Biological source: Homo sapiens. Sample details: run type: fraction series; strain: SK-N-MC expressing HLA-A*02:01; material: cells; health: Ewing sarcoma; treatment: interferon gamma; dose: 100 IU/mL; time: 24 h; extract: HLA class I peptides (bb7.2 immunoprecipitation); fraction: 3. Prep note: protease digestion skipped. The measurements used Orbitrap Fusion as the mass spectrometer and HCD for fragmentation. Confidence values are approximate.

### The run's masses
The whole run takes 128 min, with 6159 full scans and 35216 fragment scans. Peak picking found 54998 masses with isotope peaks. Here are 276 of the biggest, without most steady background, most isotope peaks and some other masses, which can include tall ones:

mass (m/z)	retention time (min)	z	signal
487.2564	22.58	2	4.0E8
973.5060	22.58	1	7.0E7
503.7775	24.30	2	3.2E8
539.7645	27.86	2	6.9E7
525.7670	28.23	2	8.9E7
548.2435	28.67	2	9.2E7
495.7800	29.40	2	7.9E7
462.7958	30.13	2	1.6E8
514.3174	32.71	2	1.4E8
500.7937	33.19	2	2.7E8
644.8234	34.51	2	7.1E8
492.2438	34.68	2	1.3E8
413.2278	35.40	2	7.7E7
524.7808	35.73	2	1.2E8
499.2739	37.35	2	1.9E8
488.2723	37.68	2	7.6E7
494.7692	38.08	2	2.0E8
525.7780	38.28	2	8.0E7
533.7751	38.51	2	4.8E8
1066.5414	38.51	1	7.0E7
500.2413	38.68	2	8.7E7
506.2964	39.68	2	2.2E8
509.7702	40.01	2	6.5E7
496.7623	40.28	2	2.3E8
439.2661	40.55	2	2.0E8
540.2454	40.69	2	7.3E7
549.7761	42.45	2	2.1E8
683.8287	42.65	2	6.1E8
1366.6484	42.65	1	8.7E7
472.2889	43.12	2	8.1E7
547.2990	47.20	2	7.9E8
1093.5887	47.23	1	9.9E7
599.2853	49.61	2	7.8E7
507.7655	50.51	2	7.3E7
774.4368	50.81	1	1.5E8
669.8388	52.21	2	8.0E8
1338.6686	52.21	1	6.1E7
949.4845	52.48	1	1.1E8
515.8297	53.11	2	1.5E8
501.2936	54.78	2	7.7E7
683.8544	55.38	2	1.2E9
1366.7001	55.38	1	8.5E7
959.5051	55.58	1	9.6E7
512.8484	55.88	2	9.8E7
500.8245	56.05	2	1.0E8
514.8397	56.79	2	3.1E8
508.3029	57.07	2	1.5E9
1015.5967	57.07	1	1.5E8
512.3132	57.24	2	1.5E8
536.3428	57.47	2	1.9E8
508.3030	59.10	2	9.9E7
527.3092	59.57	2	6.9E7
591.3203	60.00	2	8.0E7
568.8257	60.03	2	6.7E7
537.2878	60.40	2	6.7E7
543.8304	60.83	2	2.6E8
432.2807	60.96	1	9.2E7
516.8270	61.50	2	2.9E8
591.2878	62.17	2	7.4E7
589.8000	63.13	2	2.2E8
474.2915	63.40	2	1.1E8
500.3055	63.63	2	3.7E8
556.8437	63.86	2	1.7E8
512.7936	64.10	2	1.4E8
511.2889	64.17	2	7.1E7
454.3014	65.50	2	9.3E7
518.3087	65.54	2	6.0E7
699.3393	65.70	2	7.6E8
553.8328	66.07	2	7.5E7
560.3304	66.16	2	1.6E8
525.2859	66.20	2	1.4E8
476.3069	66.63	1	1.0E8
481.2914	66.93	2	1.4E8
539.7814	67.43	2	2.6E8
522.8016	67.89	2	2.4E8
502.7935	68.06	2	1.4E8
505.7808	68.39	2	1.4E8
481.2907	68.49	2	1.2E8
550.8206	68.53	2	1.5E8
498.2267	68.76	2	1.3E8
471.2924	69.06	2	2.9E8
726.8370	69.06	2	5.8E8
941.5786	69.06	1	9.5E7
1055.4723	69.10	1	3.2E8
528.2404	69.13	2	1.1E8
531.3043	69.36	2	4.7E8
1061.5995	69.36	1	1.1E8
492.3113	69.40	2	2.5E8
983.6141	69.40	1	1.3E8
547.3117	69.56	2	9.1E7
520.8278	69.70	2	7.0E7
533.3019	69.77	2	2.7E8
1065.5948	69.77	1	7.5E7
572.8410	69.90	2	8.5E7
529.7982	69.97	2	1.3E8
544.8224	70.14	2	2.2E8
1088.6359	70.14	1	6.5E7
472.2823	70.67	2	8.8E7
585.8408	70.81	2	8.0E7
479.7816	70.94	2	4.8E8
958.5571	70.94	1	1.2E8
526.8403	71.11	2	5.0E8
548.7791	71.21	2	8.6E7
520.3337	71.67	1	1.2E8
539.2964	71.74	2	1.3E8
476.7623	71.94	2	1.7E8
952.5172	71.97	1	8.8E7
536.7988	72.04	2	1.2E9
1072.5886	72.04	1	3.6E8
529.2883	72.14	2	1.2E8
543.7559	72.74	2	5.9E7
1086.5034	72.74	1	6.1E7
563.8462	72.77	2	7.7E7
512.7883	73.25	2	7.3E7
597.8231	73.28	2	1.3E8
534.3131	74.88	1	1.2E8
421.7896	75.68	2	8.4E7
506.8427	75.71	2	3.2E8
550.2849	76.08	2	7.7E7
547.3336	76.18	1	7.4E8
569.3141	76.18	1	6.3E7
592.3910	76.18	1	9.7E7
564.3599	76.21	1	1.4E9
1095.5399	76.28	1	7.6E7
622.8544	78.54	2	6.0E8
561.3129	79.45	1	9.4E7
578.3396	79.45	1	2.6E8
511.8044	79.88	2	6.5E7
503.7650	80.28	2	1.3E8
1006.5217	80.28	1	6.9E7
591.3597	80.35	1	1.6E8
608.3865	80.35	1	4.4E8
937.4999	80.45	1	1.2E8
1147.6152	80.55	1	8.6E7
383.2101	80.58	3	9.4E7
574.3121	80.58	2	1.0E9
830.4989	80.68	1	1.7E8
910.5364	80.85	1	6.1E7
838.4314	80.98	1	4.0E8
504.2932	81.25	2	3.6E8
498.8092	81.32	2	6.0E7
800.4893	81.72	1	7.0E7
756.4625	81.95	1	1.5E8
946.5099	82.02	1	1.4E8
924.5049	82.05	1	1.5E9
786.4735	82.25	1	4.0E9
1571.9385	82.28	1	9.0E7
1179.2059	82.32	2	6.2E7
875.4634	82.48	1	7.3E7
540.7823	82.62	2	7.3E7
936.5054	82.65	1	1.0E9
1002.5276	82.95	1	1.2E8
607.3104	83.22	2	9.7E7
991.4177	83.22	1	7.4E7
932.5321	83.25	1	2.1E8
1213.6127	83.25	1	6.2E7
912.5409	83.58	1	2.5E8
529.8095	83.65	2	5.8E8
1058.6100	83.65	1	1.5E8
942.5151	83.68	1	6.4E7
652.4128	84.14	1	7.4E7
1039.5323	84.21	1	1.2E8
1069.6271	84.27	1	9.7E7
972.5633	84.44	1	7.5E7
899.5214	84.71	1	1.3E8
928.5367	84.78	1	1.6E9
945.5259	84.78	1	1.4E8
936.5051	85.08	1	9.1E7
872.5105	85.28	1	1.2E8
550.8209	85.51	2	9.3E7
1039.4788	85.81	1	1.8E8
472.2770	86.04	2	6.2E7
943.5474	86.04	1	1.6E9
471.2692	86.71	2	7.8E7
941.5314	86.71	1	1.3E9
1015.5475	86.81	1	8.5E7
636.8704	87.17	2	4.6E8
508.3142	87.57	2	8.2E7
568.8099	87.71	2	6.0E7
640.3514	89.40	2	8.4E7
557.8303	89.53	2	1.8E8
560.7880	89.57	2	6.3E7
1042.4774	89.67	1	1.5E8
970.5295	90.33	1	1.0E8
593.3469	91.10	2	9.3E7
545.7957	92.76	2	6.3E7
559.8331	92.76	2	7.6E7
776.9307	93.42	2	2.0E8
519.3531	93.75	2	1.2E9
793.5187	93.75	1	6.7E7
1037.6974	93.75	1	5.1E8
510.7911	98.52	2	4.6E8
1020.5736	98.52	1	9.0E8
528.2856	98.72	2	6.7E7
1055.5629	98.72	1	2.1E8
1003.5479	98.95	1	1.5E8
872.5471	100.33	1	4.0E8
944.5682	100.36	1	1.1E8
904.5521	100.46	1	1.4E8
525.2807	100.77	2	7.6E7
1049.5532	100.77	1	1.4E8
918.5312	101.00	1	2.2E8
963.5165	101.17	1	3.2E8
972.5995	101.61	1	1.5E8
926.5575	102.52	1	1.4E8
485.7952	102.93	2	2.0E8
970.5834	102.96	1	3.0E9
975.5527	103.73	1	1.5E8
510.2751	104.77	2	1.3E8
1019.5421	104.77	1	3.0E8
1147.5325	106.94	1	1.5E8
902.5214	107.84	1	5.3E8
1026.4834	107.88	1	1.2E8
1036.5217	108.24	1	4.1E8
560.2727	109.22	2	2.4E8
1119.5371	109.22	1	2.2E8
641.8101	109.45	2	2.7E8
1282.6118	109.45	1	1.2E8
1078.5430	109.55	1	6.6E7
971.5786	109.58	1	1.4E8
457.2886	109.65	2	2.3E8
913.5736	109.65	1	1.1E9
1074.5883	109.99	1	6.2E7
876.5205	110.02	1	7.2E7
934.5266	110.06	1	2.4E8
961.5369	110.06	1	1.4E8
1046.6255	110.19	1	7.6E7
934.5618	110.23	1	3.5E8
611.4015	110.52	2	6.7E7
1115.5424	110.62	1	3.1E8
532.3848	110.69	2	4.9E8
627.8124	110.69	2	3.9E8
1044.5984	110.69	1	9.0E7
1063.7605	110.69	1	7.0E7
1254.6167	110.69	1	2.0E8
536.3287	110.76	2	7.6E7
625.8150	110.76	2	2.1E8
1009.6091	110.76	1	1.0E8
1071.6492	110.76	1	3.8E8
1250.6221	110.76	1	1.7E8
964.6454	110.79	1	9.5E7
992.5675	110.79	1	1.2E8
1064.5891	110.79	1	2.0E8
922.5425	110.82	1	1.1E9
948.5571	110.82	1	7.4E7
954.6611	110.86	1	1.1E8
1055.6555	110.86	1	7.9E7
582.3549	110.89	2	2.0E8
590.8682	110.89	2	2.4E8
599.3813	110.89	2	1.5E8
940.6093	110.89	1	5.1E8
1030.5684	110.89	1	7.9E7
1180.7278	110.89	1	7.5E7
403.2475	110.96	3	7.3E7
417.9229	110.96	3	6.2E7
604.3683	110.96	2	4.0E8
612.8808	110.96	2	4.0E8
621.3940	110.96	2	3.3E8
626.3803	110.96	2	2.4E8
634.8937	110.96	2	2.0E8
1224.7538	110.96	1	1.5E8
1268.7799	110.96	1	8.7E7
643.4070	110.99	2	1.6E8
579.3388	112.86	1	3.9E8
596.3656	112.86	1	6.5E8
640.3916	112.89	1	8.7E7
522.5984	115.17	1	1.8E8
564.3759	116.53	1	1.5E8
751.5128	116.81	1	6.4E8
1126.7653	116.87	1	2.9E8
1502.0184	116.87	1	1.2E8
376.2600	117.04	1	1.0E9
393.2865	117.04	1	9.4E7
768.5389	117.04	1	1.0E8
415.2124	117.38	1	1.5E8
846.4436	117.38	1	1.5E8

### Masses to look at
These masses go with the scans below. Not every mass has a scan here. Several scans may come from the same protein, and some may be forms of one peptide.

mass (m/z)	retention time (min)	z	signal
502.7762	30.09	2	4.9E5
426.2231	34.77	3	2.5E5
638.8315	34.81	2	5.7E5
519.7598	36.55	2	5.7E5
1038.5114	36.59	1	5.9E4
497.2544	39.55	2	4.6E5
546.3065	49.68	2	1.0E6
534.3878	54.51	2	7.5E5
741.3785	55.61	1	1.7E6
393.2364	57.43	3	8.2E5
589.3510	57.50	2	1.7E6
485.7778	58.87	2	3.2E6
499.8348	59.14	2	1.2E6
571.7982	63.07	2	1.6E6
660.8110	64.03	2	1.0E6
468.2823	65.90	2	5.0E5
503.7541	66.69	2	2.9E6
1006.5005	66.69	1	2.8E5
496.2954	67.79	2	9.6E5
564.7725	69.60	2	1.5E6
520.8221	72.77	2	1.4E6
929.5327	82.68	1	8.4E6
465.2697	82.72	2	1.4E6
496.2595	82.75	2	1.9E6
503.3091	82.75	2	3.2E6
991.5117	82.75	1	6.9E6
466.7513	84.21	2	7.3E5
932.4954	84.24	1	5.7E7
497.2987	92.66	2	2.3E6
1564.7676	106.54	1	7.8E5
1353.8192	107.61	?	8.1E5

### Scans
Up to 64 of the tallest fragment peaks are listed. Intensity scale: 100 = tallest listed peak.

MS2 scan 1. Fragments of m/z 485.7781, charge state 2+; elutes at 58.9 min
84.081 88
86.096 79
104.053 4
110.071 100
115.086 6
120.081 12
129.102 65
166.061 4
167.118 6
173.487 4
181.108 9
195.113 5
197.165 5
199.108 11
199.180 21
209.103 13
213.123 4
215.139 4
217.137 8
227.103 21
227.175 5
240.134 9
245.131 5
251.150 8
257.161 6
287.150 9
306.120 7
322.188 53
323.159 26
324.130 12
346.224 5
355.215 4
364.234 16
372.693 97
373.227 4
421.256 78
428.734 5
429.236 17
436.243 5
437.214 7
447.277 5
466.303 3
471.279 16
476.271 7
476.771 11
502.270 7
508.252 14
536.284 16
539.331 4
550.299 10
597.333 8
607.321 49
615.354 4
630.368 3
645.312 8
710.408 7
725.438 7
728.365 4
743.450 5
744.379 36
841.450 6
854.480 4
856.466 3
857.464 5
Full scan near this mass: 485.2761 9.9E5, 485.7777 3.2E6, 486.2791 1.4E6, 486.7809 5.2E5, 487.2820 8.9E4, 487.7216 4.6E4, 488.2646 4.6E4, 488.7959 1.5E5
Ion assignments:
imm L/I: 86.10
imm H: 110.07
imm F: 120.08
internal HA-CO: 181.11
a2: 199.18
internal HA: 209.10
b2: 227.18
internal LH: 251.15
y2-NH3: 257.16
internal LHA: 322.19
internal HAD: 324.13
b3-H2O: 346.22
b3: 364.23
y6^2: 372.69
y3: 421.26
y7^2: 429.24
internal LHAD: 437.21
p-H2O^2: 476.77
y4: 536.28
b5: 550.30
y5: 607.32
y6: 744.38
y7: 857.46
Putative IDs: {"LLHADFRV": "firm"}
Protein: tRNA (guanine(26)-N(2))-dimethyltransferase (TRMT1, Q9NXH9)

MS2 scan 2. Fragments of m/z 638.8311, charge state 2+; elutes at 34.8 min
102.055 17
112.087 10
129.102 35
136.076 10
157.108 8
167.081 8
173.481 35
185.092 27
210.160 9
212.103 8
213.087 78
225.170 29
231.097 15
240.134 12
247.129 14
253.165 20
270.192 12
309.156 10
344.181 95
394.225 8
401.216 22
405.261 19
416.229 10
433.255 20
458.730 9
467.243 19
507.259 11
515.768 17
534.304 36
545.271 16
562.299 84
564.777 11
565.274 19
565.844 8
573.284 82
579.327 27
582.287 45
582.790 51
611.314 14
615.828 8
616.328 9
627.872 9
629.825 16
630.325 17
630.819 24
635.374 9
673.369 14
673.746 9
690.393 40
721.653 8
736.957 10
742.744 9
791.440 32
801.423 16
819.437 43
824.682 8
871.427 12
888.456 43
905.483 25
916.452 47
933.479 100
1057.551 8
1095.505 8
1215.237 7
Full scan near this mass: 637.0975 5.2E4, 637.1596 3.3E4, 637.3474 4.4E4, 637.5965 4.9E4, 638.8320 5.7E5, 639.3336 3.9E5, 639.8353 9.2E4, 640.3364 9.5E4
Ion assignments:
imm E: 102.06
imm R-NH3: 112.09
imm Y: 136.08
internal PD-CO: 185.09
internal NP: 212.10
internal PD: 213.09
y2: 247.13
b2-NH3: 253.17
b2: 270.19
y3: 344.18
b6-H2O^2: 401.22
a3: 405.26
b3-NH3: 416.23
b3: 433.26
b7-NH3^2: 458.73
b7^2: 467.24
b8-NH3^2: 507.26
b8^2: 515.77
a4: 534.30
b4-NH3: 545.27
b4: 562.30
b9^2: 573.28
p-H2O^2: 629.83
p-H2O^2 M+1: 630.33
b5-NH3: 673.37
b5: 690.39
a6: 791.44
b6-H2O: 801.42
b6: 819.44
a7: 905.48
b7-NH3: 916.45
b7: 933.48
Putative IDs: {"RLYEKENPDI": "firm"}
Protein: WW domain-binding protein 11 (WBP11, Q9Y2W2)

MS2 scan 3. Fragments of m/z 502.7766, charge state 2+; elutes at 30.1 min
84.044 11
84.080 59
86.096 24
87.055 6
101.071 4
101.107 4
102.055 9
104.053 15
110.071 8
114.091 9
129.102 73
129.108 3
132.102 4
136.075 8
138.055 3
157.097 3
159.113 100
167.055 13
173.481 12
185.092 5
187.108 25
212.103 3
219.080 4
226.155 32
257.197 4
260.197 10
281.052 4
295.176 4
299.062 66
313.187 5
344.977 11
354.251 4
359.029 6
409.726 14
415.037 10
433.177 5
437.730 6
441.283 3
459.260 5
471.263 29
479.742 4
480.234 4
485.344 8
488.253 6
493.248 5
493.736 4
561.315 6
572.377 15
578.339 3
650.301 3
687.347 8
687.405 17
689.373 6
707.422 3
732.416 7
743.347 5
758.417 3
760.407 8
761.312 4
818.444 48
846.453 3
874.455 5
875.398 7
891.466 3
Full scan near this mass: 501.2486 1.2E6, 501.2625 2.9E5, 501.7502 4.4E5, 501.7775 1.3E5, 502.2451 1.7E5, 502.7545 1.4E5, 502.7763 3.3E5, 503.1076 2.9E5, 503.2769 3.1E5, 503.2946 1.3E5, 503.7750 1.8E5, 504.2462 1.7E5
Ion assignments:
imm K-NH3: 84.08
imm L/I: 86.10
imm K: 101.11
imm M: 104.05
y1-H2O: 114.09
y1: 132.10
a2: 159.11
b2: 187.11
y2: 260.20
internal SPK-H2O: 295.18
internal SPK: 313.19
internal PKK: 354.25
y7^2: 409.73
b4: 433.18
internal SPKK: 441.28
y8^2: 459.26
y4: 485.34
y5: 572.38
y6: 687.41
y7: 818.44
Putative IDs: {"SVMDSPKKL": "firm"}
Protein: THAP domain-containing protein 6 (THAP6, Q8TBB0)

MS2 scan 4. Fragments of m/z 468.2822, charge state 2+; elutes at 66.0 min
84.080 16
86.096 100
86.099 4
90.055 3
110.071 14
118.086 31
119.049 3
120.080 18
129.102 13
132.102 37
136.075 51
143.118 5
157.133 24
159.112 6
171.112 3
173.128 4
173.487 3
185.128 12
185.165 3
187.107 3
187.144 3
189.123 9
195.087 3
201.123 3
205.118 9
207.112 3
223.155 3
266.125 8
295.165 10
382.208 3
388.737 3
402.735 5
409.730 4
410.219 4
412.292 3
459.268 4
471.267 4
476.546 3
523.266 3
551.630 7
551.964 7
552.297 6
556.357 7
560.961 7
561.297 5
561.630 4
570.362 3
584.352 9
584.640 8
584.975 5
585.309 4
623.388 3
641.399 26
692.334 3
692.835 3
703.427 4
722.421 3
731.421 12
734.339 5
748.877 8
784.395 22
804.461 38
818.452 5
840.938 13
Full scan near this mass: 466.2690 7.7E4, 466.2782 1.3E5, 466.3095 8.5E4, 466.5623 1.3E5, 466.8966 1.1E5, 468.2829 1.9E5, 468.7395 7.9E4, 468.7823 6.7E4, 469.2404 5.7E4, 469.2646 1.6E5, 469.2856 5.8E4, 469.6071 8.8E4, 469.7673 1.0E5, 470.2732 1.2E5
Ion assignments:
imm K-NH3: 84.08
imm L/I: 86.10
y1: 132.10
imm Y: 136.08
internal LG-CO: 143.12
internal LG: 171.11
y2: 295.17
b8^2: 402.74
b4: 412.29
b6: 570.36
b7-H2O: 623.39
b7: 641.40
b8: 804.46
Putative IDs: {"KLGLGTAYI": "good"}
Protein: Dolichol-phosphate mannosyltransferase subunit 1 (DPM1, O60762)

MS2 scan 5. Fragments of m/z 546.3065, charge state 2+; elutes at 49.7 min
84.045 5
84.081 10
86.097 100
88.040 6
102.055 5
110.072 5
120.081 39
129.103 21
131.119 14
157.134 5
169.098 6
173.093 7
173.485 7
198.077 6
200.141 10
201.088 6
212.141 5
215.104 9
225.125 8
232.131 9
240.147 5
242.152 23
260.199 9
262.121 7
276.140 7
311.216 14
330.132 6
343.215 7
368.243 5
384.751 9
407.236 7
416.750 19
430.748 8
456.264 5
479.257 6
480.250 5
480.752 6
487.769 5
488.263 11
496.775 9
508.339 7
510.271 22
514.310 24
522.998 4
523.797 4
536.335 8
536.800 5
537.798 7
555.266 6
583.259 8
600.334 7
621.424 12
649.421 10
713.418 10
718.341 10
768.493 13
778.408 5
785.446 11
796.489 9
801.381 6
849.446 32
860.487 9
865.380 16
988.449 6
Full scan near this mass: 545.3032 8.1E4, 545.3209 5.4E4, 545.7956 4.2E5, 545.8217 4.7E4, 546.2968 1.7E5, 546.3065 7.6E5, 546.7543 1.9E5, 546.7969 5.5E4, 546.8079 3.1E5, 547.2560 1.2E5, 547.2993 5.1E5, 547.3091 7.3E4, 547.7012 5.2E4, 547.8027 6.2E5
Ion assignments:
imm K-NH3: 84.08
imm L/I: 86.10
imm F: 120.08
y2-NH3: 215.10
y2: 232.13
b2-CH4SO: 240.15
b3-CH4SO: 368.24
b7^2: 430.75
b8-NH3^2: 479.26
b8^2: 487.77
p-CH4SO^2: 514.31
b5-CH4SO: 536.34
p-NH3^2: 537.80
b5: 600.33
b6-CH4SO: 649.42
b6: 713.42
b7-CH4SO: 796.49
b7: 860.49
Putative IDs: {"RM[Oxidation]KPALFNV": "good"}
Protein: Pre-B-cell leukemia transcription factor 1 (PBX1, P40424)

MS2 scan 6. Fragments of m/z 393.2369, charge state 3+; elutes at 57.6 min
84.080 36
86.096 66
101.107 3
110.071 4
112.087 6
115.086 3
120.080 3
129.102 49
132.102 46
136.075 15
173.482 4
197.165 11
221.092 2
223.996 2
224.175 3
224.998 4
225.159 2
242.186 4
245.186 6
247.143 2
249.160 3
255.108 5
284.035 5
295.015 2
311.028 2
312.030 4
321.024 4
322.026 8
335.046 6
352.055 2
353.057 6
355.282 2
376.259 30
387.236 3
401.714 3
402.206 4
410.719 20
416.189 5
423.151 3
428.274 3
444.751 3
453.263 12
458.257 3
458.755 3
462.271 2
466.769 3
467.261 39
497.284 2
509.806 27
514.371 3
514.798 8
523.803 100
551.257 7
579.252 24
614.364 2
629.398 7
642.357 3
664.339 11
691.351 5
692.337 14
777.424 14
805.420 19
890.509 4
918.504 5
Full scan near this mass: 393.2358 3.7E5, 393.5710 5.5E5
Ion assignments:
imm K-NH3: 84.08
imm L/I: 86.10
a1: 101.11
imm R-NH3: 112.09
y1: 132.10
imm Y: 136.08
internal YG: 221.09
b2-H2O: 224.18
b2-NH3: 225.16
b2: 242.19
y2: 245.19
b7-H2O^2: 401.71
b7-NH3^2: 402.21
b7^2: 410.72
internal GSDR: 416.19
internal YGSD: 423.15
b8-H2O^2: 458.26
b8-H2O^2 M+1: 458.76
b4: 462.27
b8^2: 467.26
y4: 514.37
b9-H2O^2: 514.80
b9^2: 523.80
y5: 629.40
y8-H2O: 918.50
Putative IDs: {"KIYGSDRILL": "firm"}
Protein: Dolichol-phosphate mannosyltransferase subunit 1 (DPM1, O60762)

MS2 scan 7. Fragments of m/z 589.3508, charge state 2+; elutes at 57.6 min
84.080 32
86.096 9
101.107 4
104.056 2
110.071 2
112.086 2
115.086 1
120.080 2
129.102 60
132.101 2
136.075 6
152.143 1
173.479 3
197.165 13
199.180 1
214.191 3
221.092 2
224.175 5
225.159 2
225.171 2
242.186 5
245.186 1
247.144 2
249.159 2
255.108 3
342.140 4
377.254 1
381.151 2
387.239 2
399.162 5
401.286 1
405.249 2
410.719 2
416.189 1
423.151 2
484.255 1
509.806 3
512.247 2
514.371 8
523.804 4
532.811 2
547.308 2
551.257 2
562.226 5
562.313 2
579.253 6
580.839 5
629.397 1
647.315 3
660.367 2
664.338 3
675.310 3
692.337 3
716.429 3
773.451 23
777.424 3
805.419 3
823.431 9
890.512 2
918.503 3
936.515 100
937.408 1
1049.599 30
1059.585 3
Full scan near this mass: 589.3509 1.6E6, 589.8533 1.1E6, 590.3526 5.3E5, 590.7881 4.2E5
Same neutral mass as scan 6, at another charge and at about the same time. Recurring here: that scan's b2, b7^2, b9^2, y1, y2, y4 and y5.
Ion assignments:
imm K-NH3: 84.08
imm L/I: 86.10
a1: 101.11
imm R-NH3: 112.09
y1: 132.10
imm Y: 136.08
a2: 214.19
internal YG: 221.09
b2-H2O: 224.18
b2-NH3: 225.16
b2: 242.19
y2: 245.19
a3: 377.25
b3-H2O: 387.24
b3: 405.25
b7^2: 410.72
internal GSDR: 416.19
internal YGSD: 423.15
y4: 514.37
b9^2: 523.80
p-NH3^2: 580.84
y5: 629.40
y6: 716.43
y7: 773.45
y8-H2O: 918.50
y8: 936.52
y9: 1049.60
Putative IDs: {"KIYGSDRILL": "firm"}
Protein: Dolichol-phosphate mannosyltransferase subunit 1 (DPM1, O60762)

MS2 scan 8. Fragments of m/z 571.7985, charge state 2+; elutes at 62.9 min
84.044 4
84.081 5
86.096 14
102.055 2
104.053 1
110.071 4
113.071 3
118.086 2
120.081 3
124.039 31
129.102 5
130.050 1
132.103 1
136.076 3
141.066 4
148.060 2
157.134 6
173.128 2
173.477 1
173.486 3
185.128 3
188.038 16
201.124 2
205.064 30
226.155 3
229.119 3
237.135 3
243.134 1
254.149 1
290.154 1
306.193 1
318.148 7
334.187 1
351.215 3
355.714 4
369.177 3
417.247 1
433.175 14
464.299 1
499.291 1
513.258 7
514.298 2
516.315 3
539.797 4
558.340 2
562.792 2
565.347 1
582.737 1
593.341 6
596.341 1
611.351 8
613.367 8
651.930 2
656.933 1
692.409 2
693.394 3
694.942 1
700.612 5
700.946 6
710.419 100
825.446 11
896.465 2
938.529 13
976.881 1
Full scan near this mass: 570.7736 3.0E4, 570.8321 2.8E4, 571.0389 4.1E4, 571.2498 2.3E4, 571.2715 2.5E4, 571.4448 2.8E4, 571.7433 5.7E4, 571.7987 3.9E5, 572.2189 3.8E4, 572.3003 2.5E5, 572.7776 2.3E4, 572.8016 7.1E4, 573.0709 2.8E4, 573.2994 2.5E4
Ion assignments:
imm E-H2O: 84.04
imm L/I: 86.10
imm E: 102.06
imm M: 104.05
y1: 118.09
b2-CH4SO: 141.07
b2: 205.06
y2-H2O: 229.12
internal IE: 243.13
b3-CH4SO: 254.15
a3: 290.15
b3: 318.15
internal PPR: 351.22
y6^2: 355.71
b4-CH4SO: 369.18
b4: 433.18
internal PPRI: 464.30
y4-NH3: 499.29
b9^2: 513.26
y4: 516.32
p-CH4SO^2: 539.80
p-H2O^2: 562.79
internal PPRIE: 593.34
y5-NH3: 596.34
y5: 613.37
y6-H2O: 692.41
y6-NH3: 693.39
y6: 710.42
y7: 825.45
b8: 896.47
y8: 938.53
Putative IDs: {"GM[Oxidation]LDPPRIEV": "firm"}
Protein: Sarcoplasmic/endoplasmic reticulum calcium ATPase 2 (ATP2A2, P16615)

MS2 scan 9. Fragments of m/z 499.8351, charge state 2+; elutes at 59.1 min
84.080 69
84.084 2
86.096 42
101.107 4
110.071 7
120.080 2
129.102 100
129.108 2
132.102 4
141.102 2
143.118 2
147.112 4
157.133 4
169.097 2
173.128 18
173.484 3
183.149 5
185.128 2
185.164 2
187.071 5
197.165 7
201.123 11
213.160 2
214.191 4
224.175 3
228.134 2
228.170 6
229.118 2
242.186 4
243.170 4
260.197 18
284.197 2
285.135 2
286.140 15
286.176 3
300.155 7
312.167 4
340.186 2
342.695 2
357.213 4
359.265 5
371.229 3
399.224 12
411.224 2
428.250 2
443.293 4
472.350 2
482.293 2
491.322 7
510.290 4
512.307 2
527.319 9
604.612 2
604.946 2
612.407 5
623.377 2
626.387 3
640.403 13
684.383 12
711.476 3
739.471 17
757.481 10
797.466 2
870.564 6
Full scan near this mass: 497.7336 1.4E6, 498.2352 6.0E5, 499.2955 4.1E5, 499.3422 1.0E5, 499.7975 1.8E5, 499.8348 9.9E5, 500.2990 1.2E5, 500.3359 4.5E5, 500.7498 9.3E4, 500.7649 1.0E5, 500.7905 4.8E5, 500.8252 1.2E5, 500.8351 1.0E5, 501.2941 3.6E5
Ion assignments:
imm K-NH3: 84.08
imm L/I: 86.10
a1: 101.11
y1: 132.10
a2: 214.19
b2-H2O: 224.18
b2: 242.19
y2-NH3: 243.17
y2: 260.20
internal AVI: 284.20
internal DAV: 286.14
internal IDA: 300.16
b3-NH3: 340.19
b3: 357.21
y3: 359.27
internal IDAV: 399.22
b4-NH3: 411.22
b4: 428.25
y4: 472.35
p-NH3^2: 491.32
b5-NH3: 510.29
b5: 527.32
a6: 612.41
b6-NH3: 623.38
b6: 640.40
a7: 711.48
b7: 739.47
y7: 757.48
y8: 870.56
Putative IDs: {"KIDAVIVKL": "firm"}
Protein: Polycystin-2 (PKD2, Q13563)

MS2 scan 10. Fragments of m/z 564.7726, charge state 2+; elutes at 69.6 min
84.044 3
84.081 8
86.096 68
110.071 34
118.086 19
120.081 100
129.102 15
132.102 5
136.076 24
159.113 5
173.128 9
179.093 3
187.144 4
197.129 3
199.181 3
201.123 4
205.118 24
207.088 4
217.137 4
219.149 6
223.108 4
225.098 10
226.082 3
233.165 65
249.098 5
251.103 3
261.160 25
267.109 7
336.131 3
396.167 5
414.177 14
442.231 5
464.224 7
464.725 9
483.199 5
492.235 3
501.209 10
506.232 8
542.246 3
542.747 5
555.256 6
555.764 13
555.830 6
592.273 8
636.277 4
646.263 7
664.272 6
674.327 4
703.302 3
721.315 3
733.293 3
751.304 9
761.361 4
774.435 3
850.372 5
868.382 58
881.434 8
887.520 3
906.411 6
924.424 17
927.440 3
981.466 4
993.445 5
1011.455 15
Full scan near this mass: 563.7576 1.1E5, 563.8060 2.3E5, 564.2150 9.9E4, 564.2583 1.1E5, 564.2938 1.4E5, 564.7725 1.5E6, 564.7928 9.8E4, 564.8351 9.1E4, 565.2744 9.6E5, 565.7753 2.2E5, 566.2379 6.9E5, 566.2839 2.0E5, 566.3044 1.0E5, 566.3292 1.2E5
Ion assignments:
imm E-H2O: 84.04
imm L/I: 86.10
imm H: 110.07
y1: 118.09
imm F: 120.08
imm Y: 136.08
y2: 205.12
internal HS-H2O: 207.09
internal SY-CO: 223.11
internal HS: 225.10
a2: 233.17
internal EH-H2O: 249.10
internal SY: 251.10
b2: 261.16
internal EH: 267.11
internal FEH-H2O: 396.17
internal FEH: 414.18
internal FEHS: 501.21
b8^2: 506.23
p-H2O^2: 555.76
y5: 592.27
b5: 674.33
y6-H2O: 703.30
y6: 721.32
b6: 761.36
y7-H2O: 850.37
y7: 868.38
b7-H2O: 906.41
b7: 924.42
y8: 981.47
b8-H2O: 993.45
b8: 1011.46
Putative IDs: {"FIFEHSYSV": "firm"}
Protein: THAP domain-containing protein 6 (THAP6, Q8TBB0)

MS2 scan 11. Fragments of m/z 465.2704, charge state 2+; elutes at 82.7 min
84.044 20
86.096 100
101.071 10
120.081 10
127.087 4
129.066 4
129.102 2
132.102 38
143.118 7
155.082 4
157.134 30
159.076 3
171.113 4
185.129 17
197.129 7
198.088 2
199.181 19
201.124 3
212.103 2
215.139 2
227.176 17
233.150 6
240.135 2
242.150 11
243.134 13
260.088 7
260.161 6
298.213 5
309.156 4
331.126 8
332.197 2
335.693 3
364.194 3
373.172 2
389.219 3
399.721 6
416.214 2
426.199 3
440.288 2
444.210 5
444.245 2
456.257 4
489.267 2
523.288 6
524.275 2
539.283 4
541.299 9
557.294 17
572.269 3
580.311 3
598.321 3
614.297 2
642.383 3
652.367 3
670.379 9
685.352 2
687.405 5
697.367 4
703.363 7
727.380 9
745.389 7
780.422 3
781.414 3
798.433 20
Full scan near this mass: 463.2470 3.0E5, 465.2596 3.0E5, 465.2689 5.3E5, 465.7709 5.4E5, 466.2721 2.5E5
Ion assignments:
imm Q-NH3: 84.04
imm L/I: 86.10
imm Q: 101.07
y1: 132.10
internal AS: 159.08
a2: 199.18
b2: 227.18
y2-H2O: 242.15
y2-NH3: 243.13
internal SGD: 260.09
y2: 260.16
b3: 298.21
internal ASGD: 331.13
internal SGDL: 373.17
b6-H2O: 539.28
b6: 557.29
a7: 642.38
b7-H2O: 652.37
b7: 670.38
y7-H2O: 685.35
y7: 703.36
b8-H2O: 780.42
b8-NH3: 781.41
b8: 798.43
Putative IDs: {"LLASGDLQL": "firm"}
Protein: Dihydropyrimidinase-related protein 3 (DPYSL3, Q14195)
Probably co-isolated: AIFGPPNTL, charge 2, m/z 465.26; its peaks: b2 185.13, y2 233.15, b3 332.20, b4 389.22, y4 444.25, y5 541.30, y6 598.32, b7 697.37, y7 745.39

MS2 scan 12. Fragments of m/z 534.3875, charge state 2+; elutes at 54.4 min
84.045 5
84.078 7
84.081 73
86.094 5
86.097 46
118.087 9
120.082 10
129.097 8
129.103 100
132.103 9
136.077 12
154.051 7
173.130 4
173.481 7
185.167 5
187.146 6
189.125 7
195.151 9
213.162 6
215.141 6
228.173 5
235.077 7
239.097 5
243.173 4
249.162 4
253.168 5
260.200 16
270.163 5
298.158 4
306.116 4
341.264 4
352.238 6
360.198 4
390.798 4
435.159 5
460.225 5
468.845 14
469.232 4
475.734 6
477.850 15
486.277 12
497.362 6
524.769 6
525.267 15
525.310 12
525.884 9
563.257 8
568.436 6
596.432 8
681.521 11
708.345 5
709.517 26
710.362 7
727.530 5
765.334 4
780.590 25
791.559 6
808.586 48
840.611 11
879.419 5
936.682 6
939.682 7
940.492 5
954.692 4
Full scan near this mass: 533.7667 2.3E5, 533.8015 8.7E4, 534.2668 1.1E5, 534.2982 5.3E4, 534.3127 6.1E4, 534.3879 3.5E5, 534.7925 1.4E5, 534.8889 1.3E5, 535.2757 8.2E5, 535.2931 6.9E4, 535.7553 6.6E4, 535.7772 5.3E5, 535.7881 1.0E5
Ion assignments:
imm K-NH3: 84.08
imm L/I: 86.10
y1: 132.10
b2: 228.17
y2-NH3: 243.17
y2: 260.20
b8^2: 468.85
b4: 497.36
p-NH3^2: 525.88
a5: 568.44
b5: 596.43
a6: 681.52
b6: 709.52
y6: 727.53
a7: 780.59
b7-NH3: 791.56
b7: 808.59
y7: 840.61
b8: 936.68
y8: 939.68
Putative IDs: {"KVLRVLVKI": "firm"}
Protein: 26S proteasome non-ATPase regulatory subunit 1 (PSMD1, Q99460)

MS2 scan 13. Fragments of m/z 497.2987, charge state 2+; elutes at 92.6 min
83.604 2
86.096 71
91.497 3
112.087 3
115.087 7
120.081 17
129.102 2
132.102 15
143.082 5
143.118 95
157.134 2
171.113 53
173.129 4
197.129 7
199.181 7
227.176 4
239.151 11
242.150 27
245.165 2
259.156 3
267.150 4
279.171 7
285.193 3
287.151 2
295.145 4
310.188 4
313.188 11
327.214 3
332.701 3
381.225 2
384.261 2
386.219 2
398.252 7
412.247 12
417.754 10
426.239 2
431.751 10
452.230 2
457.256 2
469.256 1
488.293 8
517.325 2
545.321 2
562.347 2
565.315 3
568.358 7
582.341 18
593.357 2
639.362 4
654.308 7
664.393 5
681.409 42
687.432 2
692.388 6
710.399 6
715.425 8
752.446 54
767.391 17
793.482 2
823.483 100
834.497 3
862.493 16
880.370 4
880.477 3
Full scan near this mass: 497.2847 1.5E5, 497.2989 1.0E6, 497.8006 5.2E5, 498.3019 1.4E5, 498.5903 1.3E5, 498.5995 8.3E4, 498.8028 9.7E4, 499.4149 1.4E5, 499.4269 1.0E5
Ion assignments:
imm L/I: 86.10
imm R-NH3: 112.09
internal AA-CO: 115.09
imm F: 120.08
y1: 132.10
internal AA: 143.08
a2: 143.12
b2: 171.11
b3: 242.15
internal FF-CO: 267.15
y2: 279.17
a4: 285.19
internal FF: 295.15
b4: 313.19
internal AVR: 327.21
internal AAVR: 398.25
y3: 426.24
b8^2: 431.75
p-H2O^2: 488.29
y4-NH3: 565.32
b6: 568.36
y4: 582.34
y5: 681.41
a7: 687.43
b7: 715.43
y6: 752.45
y7: 823.48
a8: 834.50
b8: 862.49
Putative IDs: {"GLAAVRFFL": "firm"}
Protein: Transmembrane protein 104 (TMEM104, Q8NE00)

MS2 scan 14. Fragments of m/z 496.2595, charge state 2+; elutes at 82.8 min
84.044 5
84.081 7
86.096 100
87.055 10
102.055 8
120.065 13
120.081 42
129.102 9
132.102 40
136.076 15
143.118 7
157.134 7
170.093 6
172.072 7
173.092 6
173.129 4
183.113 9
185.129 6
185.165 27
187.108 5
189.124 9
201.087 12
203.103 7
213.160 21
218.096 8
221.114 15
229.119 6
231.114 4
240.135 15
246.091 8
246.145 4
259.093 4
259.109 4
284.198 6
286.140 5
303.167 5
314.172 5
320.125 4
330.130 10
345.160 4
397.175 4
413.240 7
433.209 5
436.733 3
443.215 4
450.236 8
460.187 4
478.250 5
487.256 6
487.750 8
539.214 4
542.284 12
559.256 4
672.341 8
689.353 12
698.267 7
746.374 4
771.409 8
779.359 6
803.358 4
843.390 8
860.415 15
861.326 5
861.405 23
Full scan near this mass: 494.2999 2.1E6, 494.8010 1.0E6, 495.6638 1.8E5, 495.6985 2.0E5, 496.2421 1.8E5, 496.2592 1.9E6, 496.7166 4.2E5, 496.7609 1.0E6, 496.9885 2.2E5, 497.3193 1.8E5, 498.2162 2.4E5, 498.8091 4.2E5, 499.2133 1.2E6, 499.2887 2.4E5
Ion assignments:
imm E-H2O: 84.04
imm L/I: 86.10
imm N: 87.06
imm E: 102.06
imm F: 120.08
y1: 132.10
internal LA-CO: 157.13
internal GN: 172.07
internal AE-CO: 173.09
internal LA: 185.13
a2: 185.17
internal AE: 201.09
b2: 213.16
y2-NH3: 229.12
y2: 246.15
internal EE: 259.09
b3: 284.20
y3-NH3: 286.14
y3: 303.17
internal LAE: 314.17
internal AEE: 330.13
b4: 413.24
y4-NH3: 433.21
internal LAEE: 443.22
y4: 450.24
p-H2O^2: 487.26
p-NH3^2: 487.75
b5: 542.28
b6: 689.35
b7: 746.37
y7: 779.36
b8-NH3: 843.39
b8: 860.42
Putative IDs: {"VLAEEFGNL": "firm"}
Protein: DNA-directed RNA polymerase III subunit RPC2 (POLR3B, Q9NW08)

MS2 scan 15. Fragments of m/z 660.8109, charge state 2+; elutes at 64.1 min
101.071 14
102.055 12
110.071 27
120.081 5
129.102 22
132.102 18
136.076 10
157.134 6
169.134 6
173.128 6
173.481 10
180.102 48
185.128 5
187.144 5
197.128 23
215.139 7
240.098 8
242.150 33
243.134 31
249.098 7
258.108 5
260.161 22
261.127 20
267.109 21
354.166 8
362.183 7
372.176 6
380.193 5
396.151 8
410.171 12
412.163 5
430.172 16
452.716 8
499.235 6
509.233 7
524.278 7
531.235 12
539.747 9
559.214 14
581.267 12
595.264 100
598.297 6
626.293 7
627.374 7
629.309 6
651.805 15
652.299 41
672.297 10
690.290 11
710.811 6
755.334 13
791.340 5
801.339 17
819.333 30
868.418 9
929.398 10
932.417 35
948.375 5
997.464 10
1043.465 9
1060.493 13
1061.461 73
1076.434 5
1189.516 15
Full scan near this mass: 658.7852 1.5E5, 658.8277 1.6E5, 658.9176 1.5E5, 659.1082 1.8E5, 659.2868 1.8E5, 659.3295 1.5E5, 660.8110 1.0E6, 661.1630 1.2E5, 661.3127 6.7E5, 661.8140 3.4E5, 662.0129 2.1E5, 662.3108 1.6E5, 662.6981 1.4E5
Ion assignments:
imm Q: 101.07
imm E: 102.06
imm H: 110.07
y1: 132.10
imm Y: 136.08
b2-CH4SO: 197.13
internal EQ-H2O: 240.10
y2-H2O: 242.15
y2-NH3: 243.13
internal EH-H2O: 249.10
internal EQ: 258.11
y2: 260.16
b2: 261.13
internal EH: 267.11
internal HEL-H2O: 362.18
y3-NH3: 372.18
internal HEL: 380.19
internal EHE: 396.15
b6^2: 410.17
internal YEH-H2O: 412.16
internal YEH: 430.17
internal EHEL: 509.23
b8^2: 531.24
internal YEHE: 559.21
b9^2: 595.26
b5-CH4SO: 626.29
p-H2O^2: 651.81
p-NH3^2: 652.30
b5: 690.29
b6-CH4SO: 755.33
a6: 791.34
b6: 819.33
b7-CH4SO: 868.42
b7: 932.42
b8-CH4SO: 997.46
y8: 1060.49
b8: 1061.46
b9: 1189.52
Putative IDs: {"LM[Oxidation]YEHELEQL": "firm"}
Protein: Kinesin-like protein KIF13B (KIF13B, Q9NQT8)

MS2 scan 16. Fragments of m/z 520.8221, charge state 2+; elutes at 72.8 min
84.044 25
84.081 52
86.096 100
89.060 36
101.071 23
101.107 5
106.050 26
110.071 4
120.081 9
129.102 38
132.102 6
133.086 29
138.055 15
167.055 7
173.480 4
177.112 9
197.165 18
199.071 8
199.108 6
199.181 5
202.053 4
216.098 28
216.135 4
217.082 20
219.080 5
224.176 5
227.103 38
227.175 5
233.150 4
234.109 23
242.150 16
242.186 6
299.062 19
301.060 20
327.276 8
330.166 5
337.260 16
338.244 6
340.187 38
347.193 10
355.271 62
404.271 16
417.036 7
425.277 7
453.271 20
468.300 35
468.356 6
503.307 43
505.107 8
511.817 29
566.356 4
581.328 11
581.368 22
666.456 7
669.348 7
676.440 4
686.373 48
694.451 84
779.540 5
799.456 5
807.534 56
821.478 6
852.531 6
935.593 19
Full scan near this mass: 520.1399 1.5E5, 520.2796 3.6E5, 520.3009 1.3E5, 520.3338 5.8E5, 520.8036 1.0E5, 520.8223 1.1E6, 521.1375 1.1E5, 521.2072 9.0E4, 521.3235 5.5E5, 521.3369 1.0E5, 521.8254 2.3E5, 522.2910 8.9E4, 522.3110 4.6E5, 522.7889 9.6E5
Ion assignments:
imm E-H2O: 84.04
imm K-NH3: 84.08
imm L/I: 86.10
imm Q: 101.07
a1: 101.11
y1: 106.05
internal PE-CO: 199.11
internal LL-CO: 199.18
y2-H2O: 216.10
y2-NH3: 217.08
b2-H2O: 224.18
internal PE: 227.10
internal LL: 227.18
y2: 234.11
internal LQ: 242.15
b2: 242.19
a3: 327.28
y3-NH3: 330.17
b3-H2O: 337.26
b3-NH3: 338.24
internal LPE: 340.19
y3: 347.19
b3: 355.27
b7^2: 404.27
internal LLPE: 453.27
b8^2: 468.30
p-H2O^2: 511.82
internal PEILQ: 581.33
b5: 581.37
a6: 666.46
y6-NH3: 669.35
b6-H2O: 676.44
y6: 686.37
b6: 694.45
a7: 779.54
y7: 799.46
b7: 807.53
b8: 935.59
Putative IDs: {"KLLPEILQS": "firm"}
Protein: Transmembrane protein 135 (TMEM135, Q86UB9)

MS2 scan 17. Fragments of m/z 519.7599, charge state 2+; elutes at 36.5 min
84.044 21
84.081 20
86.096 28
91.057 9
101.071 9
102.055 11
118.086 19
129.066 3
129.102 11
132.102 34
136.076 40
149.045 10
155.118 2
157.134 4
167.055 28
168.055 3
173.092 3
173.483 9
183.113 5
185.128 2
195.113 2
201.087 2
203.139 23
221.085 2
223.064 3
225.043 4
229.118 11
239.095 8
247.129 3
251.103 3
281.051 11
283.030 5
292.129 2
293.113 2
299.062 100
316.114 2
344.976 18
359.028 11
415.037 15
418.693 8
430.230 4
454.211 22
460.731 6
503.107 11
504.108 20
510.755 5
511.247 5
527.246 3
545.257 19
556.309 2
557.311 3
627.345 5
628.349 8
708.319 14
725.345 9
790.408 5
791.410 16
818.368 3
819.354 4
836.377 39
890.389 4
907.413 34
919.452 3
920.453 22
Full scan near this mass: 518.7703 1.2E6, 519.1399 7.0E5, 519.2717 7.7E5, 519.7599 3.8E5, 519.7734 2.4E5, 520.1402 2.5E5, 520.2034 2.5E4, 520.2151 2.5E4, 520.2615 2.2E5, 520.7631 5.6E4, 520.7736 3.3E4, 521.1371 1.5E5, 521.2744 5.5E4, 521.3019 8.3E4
Ion assignments:
imm E-H2O: 84.04
imm K-NH3: 84.08
imm L/I: 86.10
imm Q: 101.07
imm E: 102.06
y1: 132.10
imm Y: 136.08
y2-H2O: 185.13
y2: 203.14
internal AED: 316.11
b7^2: 418.69
b4: 430.23
b8^2: 454.21
p-H2O^2: 510.76
p-NH3^2: 511.25
b5-H2O: 527.25
b5: 545.26
b6: 708.32
b7-H2O: 818.37
b7-NH3: 819.35
b7: 836.38
b8-NH3: 890.39
b8: 907.41
Putative IDs: {"KTAEDYQAL": "firm"}
Protein: GDH/6PGL endoplasmic bifunctional protein (H6PD, O95479)
Probably co-isolated: KQVAEAYEV, charge 2, m/z 518.77; its peaks: y1 118.09, y2 247.13, b5 556.31, b6 627.35, b7 790.41, b8 919.45

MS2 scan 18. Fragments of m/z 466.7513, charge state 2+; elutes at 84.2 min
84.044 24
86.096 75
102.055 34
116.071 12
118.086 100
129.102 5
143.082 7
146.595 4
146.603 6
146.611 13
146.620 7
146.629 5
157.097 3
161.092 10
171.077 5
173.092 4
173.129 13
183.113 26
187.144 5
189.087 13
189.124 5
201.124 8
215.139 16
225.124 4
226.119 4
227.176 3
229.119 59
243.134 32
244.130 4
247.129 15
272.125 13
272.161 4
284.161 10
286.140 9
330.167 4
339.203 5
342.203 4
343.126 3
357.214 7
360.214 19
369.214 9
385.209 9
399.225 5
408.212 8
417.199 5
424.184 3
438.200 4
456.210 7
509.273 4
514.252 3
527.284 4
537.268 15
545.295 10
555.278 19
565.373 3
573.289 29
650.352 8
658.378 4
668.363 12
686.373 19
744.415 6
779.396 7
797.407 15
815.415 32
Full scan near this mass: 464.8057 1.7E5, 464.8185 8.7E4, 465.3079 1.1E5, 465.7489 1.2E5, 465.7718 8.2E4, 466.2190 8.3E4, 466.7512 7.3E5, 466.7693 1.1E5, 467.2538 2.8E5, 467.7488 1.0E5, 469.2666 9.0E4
Ion assignments:
imm E-H2O: 84.04
imm L/I: 86.10
imm E: 102.06
y1: 118.09
internal GV-CO: 129.10
internal GV: 157.10
a2: 161.09
b2-H2O: 171.08
internal TL-CO: 187.14
b2: 189.09
internal TL: 215.14
internal LE-H2O: 225.12
y2-H2O: 229.12
internal LE: 243.13
y2: 247.13
internal DGV: 272.13
b3-H2O: 284.16
internal LDG: 286.14
internal TLD: 330.17
y3-H2O: 342.20
y3: 360.21
internal LDGV: 385.21
internal GVLE: 399.23
b4: 417.20
b5-H2O: 456.21
a6: 545.30
b6-H2O: 555.28
b6: 573.29
a7: 658.38
b7-H2O: 668.36
b7: 686.37
y7: 744.42
b8-H2O: 797.41
b8: 815.42
Putative IDs: {"STLDGVLEV": "firm"}
Protein: Zinc transporter 6 (SLC30A6, Q6NXT4)

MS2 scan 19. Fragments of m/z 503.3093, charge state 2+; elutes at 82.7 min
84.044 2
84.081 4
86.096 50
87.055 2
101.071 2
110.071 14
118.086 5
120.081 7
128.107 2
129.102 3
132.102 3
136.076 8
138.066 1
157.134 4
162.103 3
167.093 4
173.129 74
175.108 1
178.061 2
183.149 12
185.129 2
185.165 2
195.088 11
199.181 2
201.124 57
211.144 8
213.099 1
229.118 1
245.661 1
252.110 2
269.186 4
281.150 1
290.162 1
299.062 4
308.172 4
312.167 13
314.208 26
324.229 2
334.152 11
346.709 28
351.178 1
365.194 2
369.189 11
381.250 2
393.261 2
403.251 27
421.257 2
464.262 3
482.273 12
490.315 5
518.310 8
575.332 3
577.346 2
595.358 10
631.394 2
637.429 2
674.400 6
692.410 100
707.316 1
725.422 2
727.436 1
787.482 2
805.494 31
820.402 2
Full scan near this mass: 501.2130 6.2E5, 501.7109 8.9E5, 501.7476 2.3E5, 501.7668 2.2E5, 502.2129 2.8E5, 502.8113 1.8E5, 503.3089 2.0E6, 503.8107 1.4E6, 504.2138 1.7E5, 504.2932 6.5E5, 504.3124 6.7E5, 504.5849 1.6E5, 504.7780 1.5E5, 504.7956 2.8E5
Ion assignments:
imm L/I: 86.10
imm H: 110.07
y1: 118.09
internal GH-CO: 167.09
a2: 173.13
y2: 175.11
internal LP-CO: 183.15
internal GH: 195.09
b2: 201.12
internal LP: 211.14
internal GHG: 252.11
internal LGH: 308.17
y3: 312.17
b3: 314.21
internal ILP: 324.23
y7^2: 346.71
y4-H2O: 351.18
internal LGHG: 365.19
y4: 369.19
internal PLLG: 381.25
y8^2: 403.25
internal LLGH: 421.26
y5: 482.27
internal PLLGH: 518.31
internal PLLGHG: 575.33
y6: 595.36
b6: 637.43
y7: 692.41
y8: 805.49
Putative IDs: {"SILPLLGHGV": "firm"}
Protein: WW domain-binding protein 11 (WBP11, Q9Y2W2)

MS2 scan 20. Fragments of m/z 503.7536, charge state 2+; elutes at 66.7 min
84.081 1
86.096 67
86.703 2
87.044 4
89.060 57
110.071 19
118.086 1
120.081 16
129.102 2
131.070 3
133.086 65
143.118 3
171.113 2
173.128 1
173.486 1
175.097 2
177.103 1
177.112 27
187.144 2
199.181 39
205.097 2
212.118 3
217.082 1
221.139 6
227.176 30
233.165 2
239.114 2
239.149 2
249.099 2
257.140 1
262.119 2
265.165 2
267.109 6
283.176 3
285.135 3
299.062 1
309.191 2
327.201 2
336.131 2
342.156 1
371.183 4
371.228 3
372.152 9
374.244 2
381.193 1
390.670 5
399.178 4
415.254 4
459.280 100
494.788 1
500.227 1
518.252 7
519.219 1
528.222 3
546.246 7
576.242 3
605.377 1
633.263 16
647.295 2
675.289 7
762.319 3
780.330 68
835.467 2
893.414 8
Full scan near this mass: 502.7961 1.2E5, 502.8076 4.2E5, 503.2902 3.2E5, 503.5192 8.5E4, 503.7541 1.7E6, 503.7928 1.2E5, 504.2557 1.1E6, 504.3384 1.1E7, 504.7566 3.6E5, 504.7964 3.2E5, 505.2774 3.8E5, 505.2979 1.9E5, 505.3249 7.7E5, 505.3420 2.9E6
Ion assignments:
imm L/I: 86.10
imm H: 110.07
imm F: 120.08
internal FG-CO: 177.10
a2: 199.18
internal FG: 205.10
y2-H2O: 217.08
b2: 227.18
internal HE-CO: 239.11
internal HE-H2O: 249.10
internal FH-CO: 257.14
internal FGG: 262.12
internal HE: 267.11
internal FH: 285.14
internal GFH: 342.16
y3: 372.15
b3: 374.24
y7^2: 390.67
internal GGFH: 399.18
y4: 519.22
y5: 576.24
y6: 633.26
y7-H2O: 762.32
y7: 780.33
y8: 893.41
Putative IDs: {"ILFGGFHES": "firm"}
Protein: Kelch domain-containing protein 4 (KLHDC4, Q8TBB5)

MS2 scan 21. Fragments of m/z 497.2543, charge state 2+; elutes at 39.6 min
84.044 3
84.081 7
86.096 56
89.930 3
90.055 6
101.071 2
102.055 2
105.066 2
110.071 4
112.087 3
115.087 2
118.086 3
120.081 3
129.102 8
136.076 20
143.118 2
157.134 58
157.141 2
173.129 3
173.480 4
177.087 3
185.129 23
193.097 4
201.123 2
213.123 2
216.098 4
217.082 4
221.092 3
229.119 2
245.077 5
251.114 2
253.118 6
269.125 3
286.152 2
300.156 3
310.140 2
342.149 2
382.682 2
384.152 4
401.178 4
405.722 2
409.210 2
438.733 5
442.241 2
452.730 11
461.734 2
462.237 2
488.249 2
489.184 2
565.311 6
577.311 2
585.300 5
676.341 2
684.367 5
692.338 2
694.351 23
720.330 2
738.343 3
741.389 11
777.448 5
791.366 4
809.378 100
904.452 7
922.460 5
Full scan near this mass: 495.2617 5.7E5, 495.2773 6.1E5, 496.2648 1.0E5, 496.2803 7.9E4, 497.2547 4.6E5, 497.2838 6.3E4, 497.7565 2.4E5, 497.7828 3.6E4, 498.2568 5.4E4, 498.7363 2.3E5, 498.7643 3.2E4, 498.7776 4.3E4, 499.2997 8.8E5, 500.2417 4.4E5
Ion assignments:
imm E-H2O: 84.04
imm L/I: 86.10
y1: 90.06
imm E: 102.06
imm R-NH3: 112.09
imm Y: 136.08
a2: 157.13
b2: 185.13
internal GY-CO: 193.10
internal LD-CO: 201.12
internal DE-CO: 217.08
internal GY: 221.09
internal LD: 229.12
internal DE: 245.08
y2: 253.12
internal ER: 286.15
b3: 300.16
y3: 310.14
internal DER: 401.18
y4: 409.21
internal ERVG: 442.24
b8^2: 452.73
y8^2: 461.73
y8^2 M+1: 462.24
p-H2O^2: 488.25
y5: 565.31
b5: 585.30
y6-H2O: 676.34
b6: 684.37
y6: 694.35
b7: 741.39
y7-H2O: 791.37
y7: 809.38
b8: 904.45
y8: 922.46
Putative IDs: {"ALDERVGYA": "firm"}
Protein: GDH/6PGL endoplasmic bifunctional protein (H6PD, O95479)

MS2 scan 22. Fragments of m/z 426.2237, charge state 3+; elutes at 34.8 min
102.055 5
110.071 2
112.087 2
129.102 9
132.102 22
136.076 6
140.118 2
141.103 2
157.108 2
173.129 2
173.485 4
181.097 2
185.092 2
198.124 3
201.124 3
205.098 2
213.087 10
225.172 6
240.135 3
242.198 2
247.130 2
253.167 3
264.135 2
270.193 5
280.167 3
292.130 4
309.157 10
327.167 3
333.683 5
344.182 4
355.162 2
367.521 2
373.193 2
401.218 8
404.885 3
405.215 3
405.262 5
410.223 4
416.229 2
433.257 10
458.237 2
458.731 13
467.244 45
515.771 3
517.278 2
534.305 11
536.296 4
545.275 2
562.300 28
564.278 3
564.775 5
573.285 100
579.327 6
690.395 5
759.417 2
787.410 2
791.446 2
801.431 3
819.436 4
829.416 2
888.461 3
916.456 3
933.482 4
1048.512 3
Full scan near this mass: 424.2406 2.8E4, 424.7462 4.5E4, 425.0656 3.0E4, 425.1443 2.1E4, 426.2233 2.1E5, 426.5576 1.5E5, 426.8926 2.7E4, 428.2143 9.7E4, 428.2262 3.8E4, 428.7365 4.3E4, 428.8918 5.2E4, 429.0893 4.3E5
Same neutral mass as scan 2, in a different charge state and at about the same time. Recurring here: scan 2's b5, b6, b7, b7^2, b8^2, b9^2, y2 and y3.
Ion assignments:
imm E: 102.06
imm R-NH3: 112.09
y1: 132.10
imm Y: 136.08
internal PD-CO: 185.09
internal PD: 213.09
a2: 242.20
y2: 247.13
b2-NH3: 253.17
b2: 270.19
y3: 344.18
b6-H2O^2: 401.22
a3: 405.26
b6^2: 410.22
b3-NH3: 416.23
b3: 433.26
b7-H2O^2: 458.24
b7-NH3^2: 458.73
b7^2: 467.24
b8^2: 515.77
a4: 534.31
b4-NH3: 545.28
b4: 562.30
b9-H2O^2: 564.28
b9-NH3^2: 564.78
b9^2: 573.29
b5: 690.40
a6: 791.45
b6-H2O: 801.43
b6: 819.44
b7-NH3: 916.46
b7: 933.48
Putative IDs: {"RLYEKENPDI": "firm"}
Protein: WW domain-binding protein 11 (WBP11, Q9Y2W2)

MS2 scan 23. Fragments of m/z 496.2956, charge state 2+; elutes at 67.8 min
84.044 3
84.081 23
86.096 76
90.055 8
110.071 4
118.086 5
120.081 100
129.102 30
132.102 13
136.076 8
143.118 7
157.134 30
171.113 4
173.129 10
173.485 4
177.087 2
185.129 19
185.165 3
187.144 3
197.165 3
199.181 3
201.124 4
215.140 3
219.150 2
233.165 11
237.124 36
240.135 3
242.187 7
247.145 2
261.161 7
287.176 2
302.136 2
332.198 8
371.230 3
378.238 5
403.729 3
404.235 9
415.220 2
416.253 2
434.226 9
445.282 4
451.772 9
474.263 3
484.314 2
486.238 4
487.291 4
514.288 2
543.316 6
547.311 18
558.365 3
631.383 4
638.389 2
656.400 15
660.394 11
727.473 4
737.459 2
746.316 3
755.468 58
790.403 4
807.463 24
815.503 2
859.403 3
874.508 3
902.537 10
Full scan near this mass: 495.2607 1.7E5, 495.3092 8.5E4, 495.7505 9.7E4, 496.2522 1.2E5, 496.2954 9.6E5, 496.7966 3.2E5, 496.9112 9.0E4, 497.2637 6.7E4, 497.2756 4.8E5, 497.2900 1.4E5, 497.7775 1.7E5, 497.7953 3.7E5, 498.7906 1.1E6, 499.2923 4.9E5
Ion assignments:
imm E-H2O: 84.04
imm K-NH3: 84.08
imm L/I: 86.10
y1: 90.06
imm F: 120.08
a2: 157.13
y2: 177.09
b2: 185.13
internal LF-CO: 233.17
internal LK: 242.19
internal LF: 261.16
b3: 332.20
internal LKE: 371.23
y7^2: 404.24
y4: 434.23
b4: 445.28
b8^2: 451.77
internal ILKE: 484.31
p-H2O^2: 487.29
y5: 547.31
b5: 558.37
y6: 660.39
y7: 807.46
b7: 815.50
b8: 902.54
Putative IDs: {"ALFILKESA": "firm"}
Protein: Zinc transporter 6 (SLC30A6, Q6NXT4)

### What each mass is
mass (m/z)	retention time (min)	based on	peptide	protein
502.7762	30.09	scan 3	SVMDSPKKL	THAP6
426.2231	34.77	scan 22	RLYEKENPDI	WBP11
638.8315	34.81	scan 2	RLYEKENPDI	WBP11
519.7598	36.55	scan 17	KTAEDYQAL	H6PD
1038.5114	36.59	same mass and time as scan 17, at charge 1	KTAEDYQAL	H6PD
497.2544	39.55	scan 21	ALDERVGYA	H6PD
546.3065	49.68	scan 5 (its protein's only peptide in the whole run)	RM[Oxidation]KPALFNV	PBX1 (rests on one peptide)
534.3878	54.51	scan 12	KVLRVLVKI	PSMD1
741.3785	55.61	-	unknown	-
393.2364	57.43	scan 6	KIYGSDRILL	DPM1
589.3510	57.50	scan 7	KIYGSDRILL	DPM1
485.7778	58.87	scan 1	LLHADFRV	TRMT1
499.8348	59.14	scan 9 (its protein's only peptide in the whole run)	KIDAVIVKL	PKD2 (rests on one peptide)
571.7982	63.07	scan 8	GM[Oxidation]LDPPRIEV	ATP2A2
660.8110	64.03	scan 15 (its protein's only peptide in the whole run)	LM[Oxidation]YEHELEQL	KIF13B (rests on one peptide)
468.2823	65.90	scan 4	KLGLGTAYI	DPM1
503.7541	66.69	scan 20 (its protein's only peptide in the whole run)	ILFGGFHES	KLHDC4 (rests on one peptide)
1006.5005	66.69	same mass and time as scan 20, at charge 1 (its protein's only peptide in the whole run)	ILFGGFHES	KLHDC4 (rests on one peptide)
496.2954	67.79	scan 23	ALFILKESA	SLC30A6
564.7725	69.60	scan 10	FIFEHSYSV	THAP6
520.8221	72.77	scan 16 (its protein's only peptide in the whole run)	KLLPEILQS	TMEM135 (rests on one peptide)
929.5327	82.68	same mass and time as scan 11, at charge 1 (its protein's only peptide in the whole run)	LLASGDLQL	DPYSL3 (rests on one peptide)
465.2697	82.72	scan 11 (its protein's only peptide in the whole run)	LLASGDLQL	DPYSL3 (rests on one peptide)
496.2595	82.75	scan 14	VLAEEFGNL	POLR3B
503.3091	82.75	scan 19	SILPLLGHGV	WBP11
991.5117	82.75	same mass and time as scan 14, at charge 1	VLAEEFGNL	POLR3B
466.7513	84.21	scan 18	STLDGVLEV	SLC30A6
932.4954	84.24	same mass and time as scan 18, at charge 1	STLDGVLEV	SLC30A6
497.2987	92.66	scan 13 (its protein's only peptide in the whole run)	GLAAVRFFL	TMEM104 (rests on one peptide)
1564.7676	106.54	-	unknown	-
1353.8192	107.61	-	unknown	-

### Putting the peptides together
- Scans 2, 19 and 22: 2 peptides of WW domain-binding protein 11 (WBP11, Q9Y2W2). These scans cover residues 94-103 and 181-190 of its 641 residues.
- Scans 3 and 10: 2 peptides of THAP domain-containing protein 6 (THAP6, Q8TBB0). These scans cover residues 136-151 of its 222 residues.
- Scans 4, 6 and 7: 2 peptides of Dolichol-phosphate mannosyltransferase subunit 1 (DPM1, O60762). These scans cover residues 80-89 and 95-103 of its 260 residues.
- Scans 17 and 21: 2 peptides of GDH/6PGL endoplasmic bifunctional protein (H6PD, O95479). These scans cover residues 112-120 and 361-369 of its 791 residues.
- Scans 18 and 23: 2 peptides of Zinc transporter 6 (SLC30A6, Q6NXT4). These scans cover residues 115-123 and 274-282 of its 461 residues.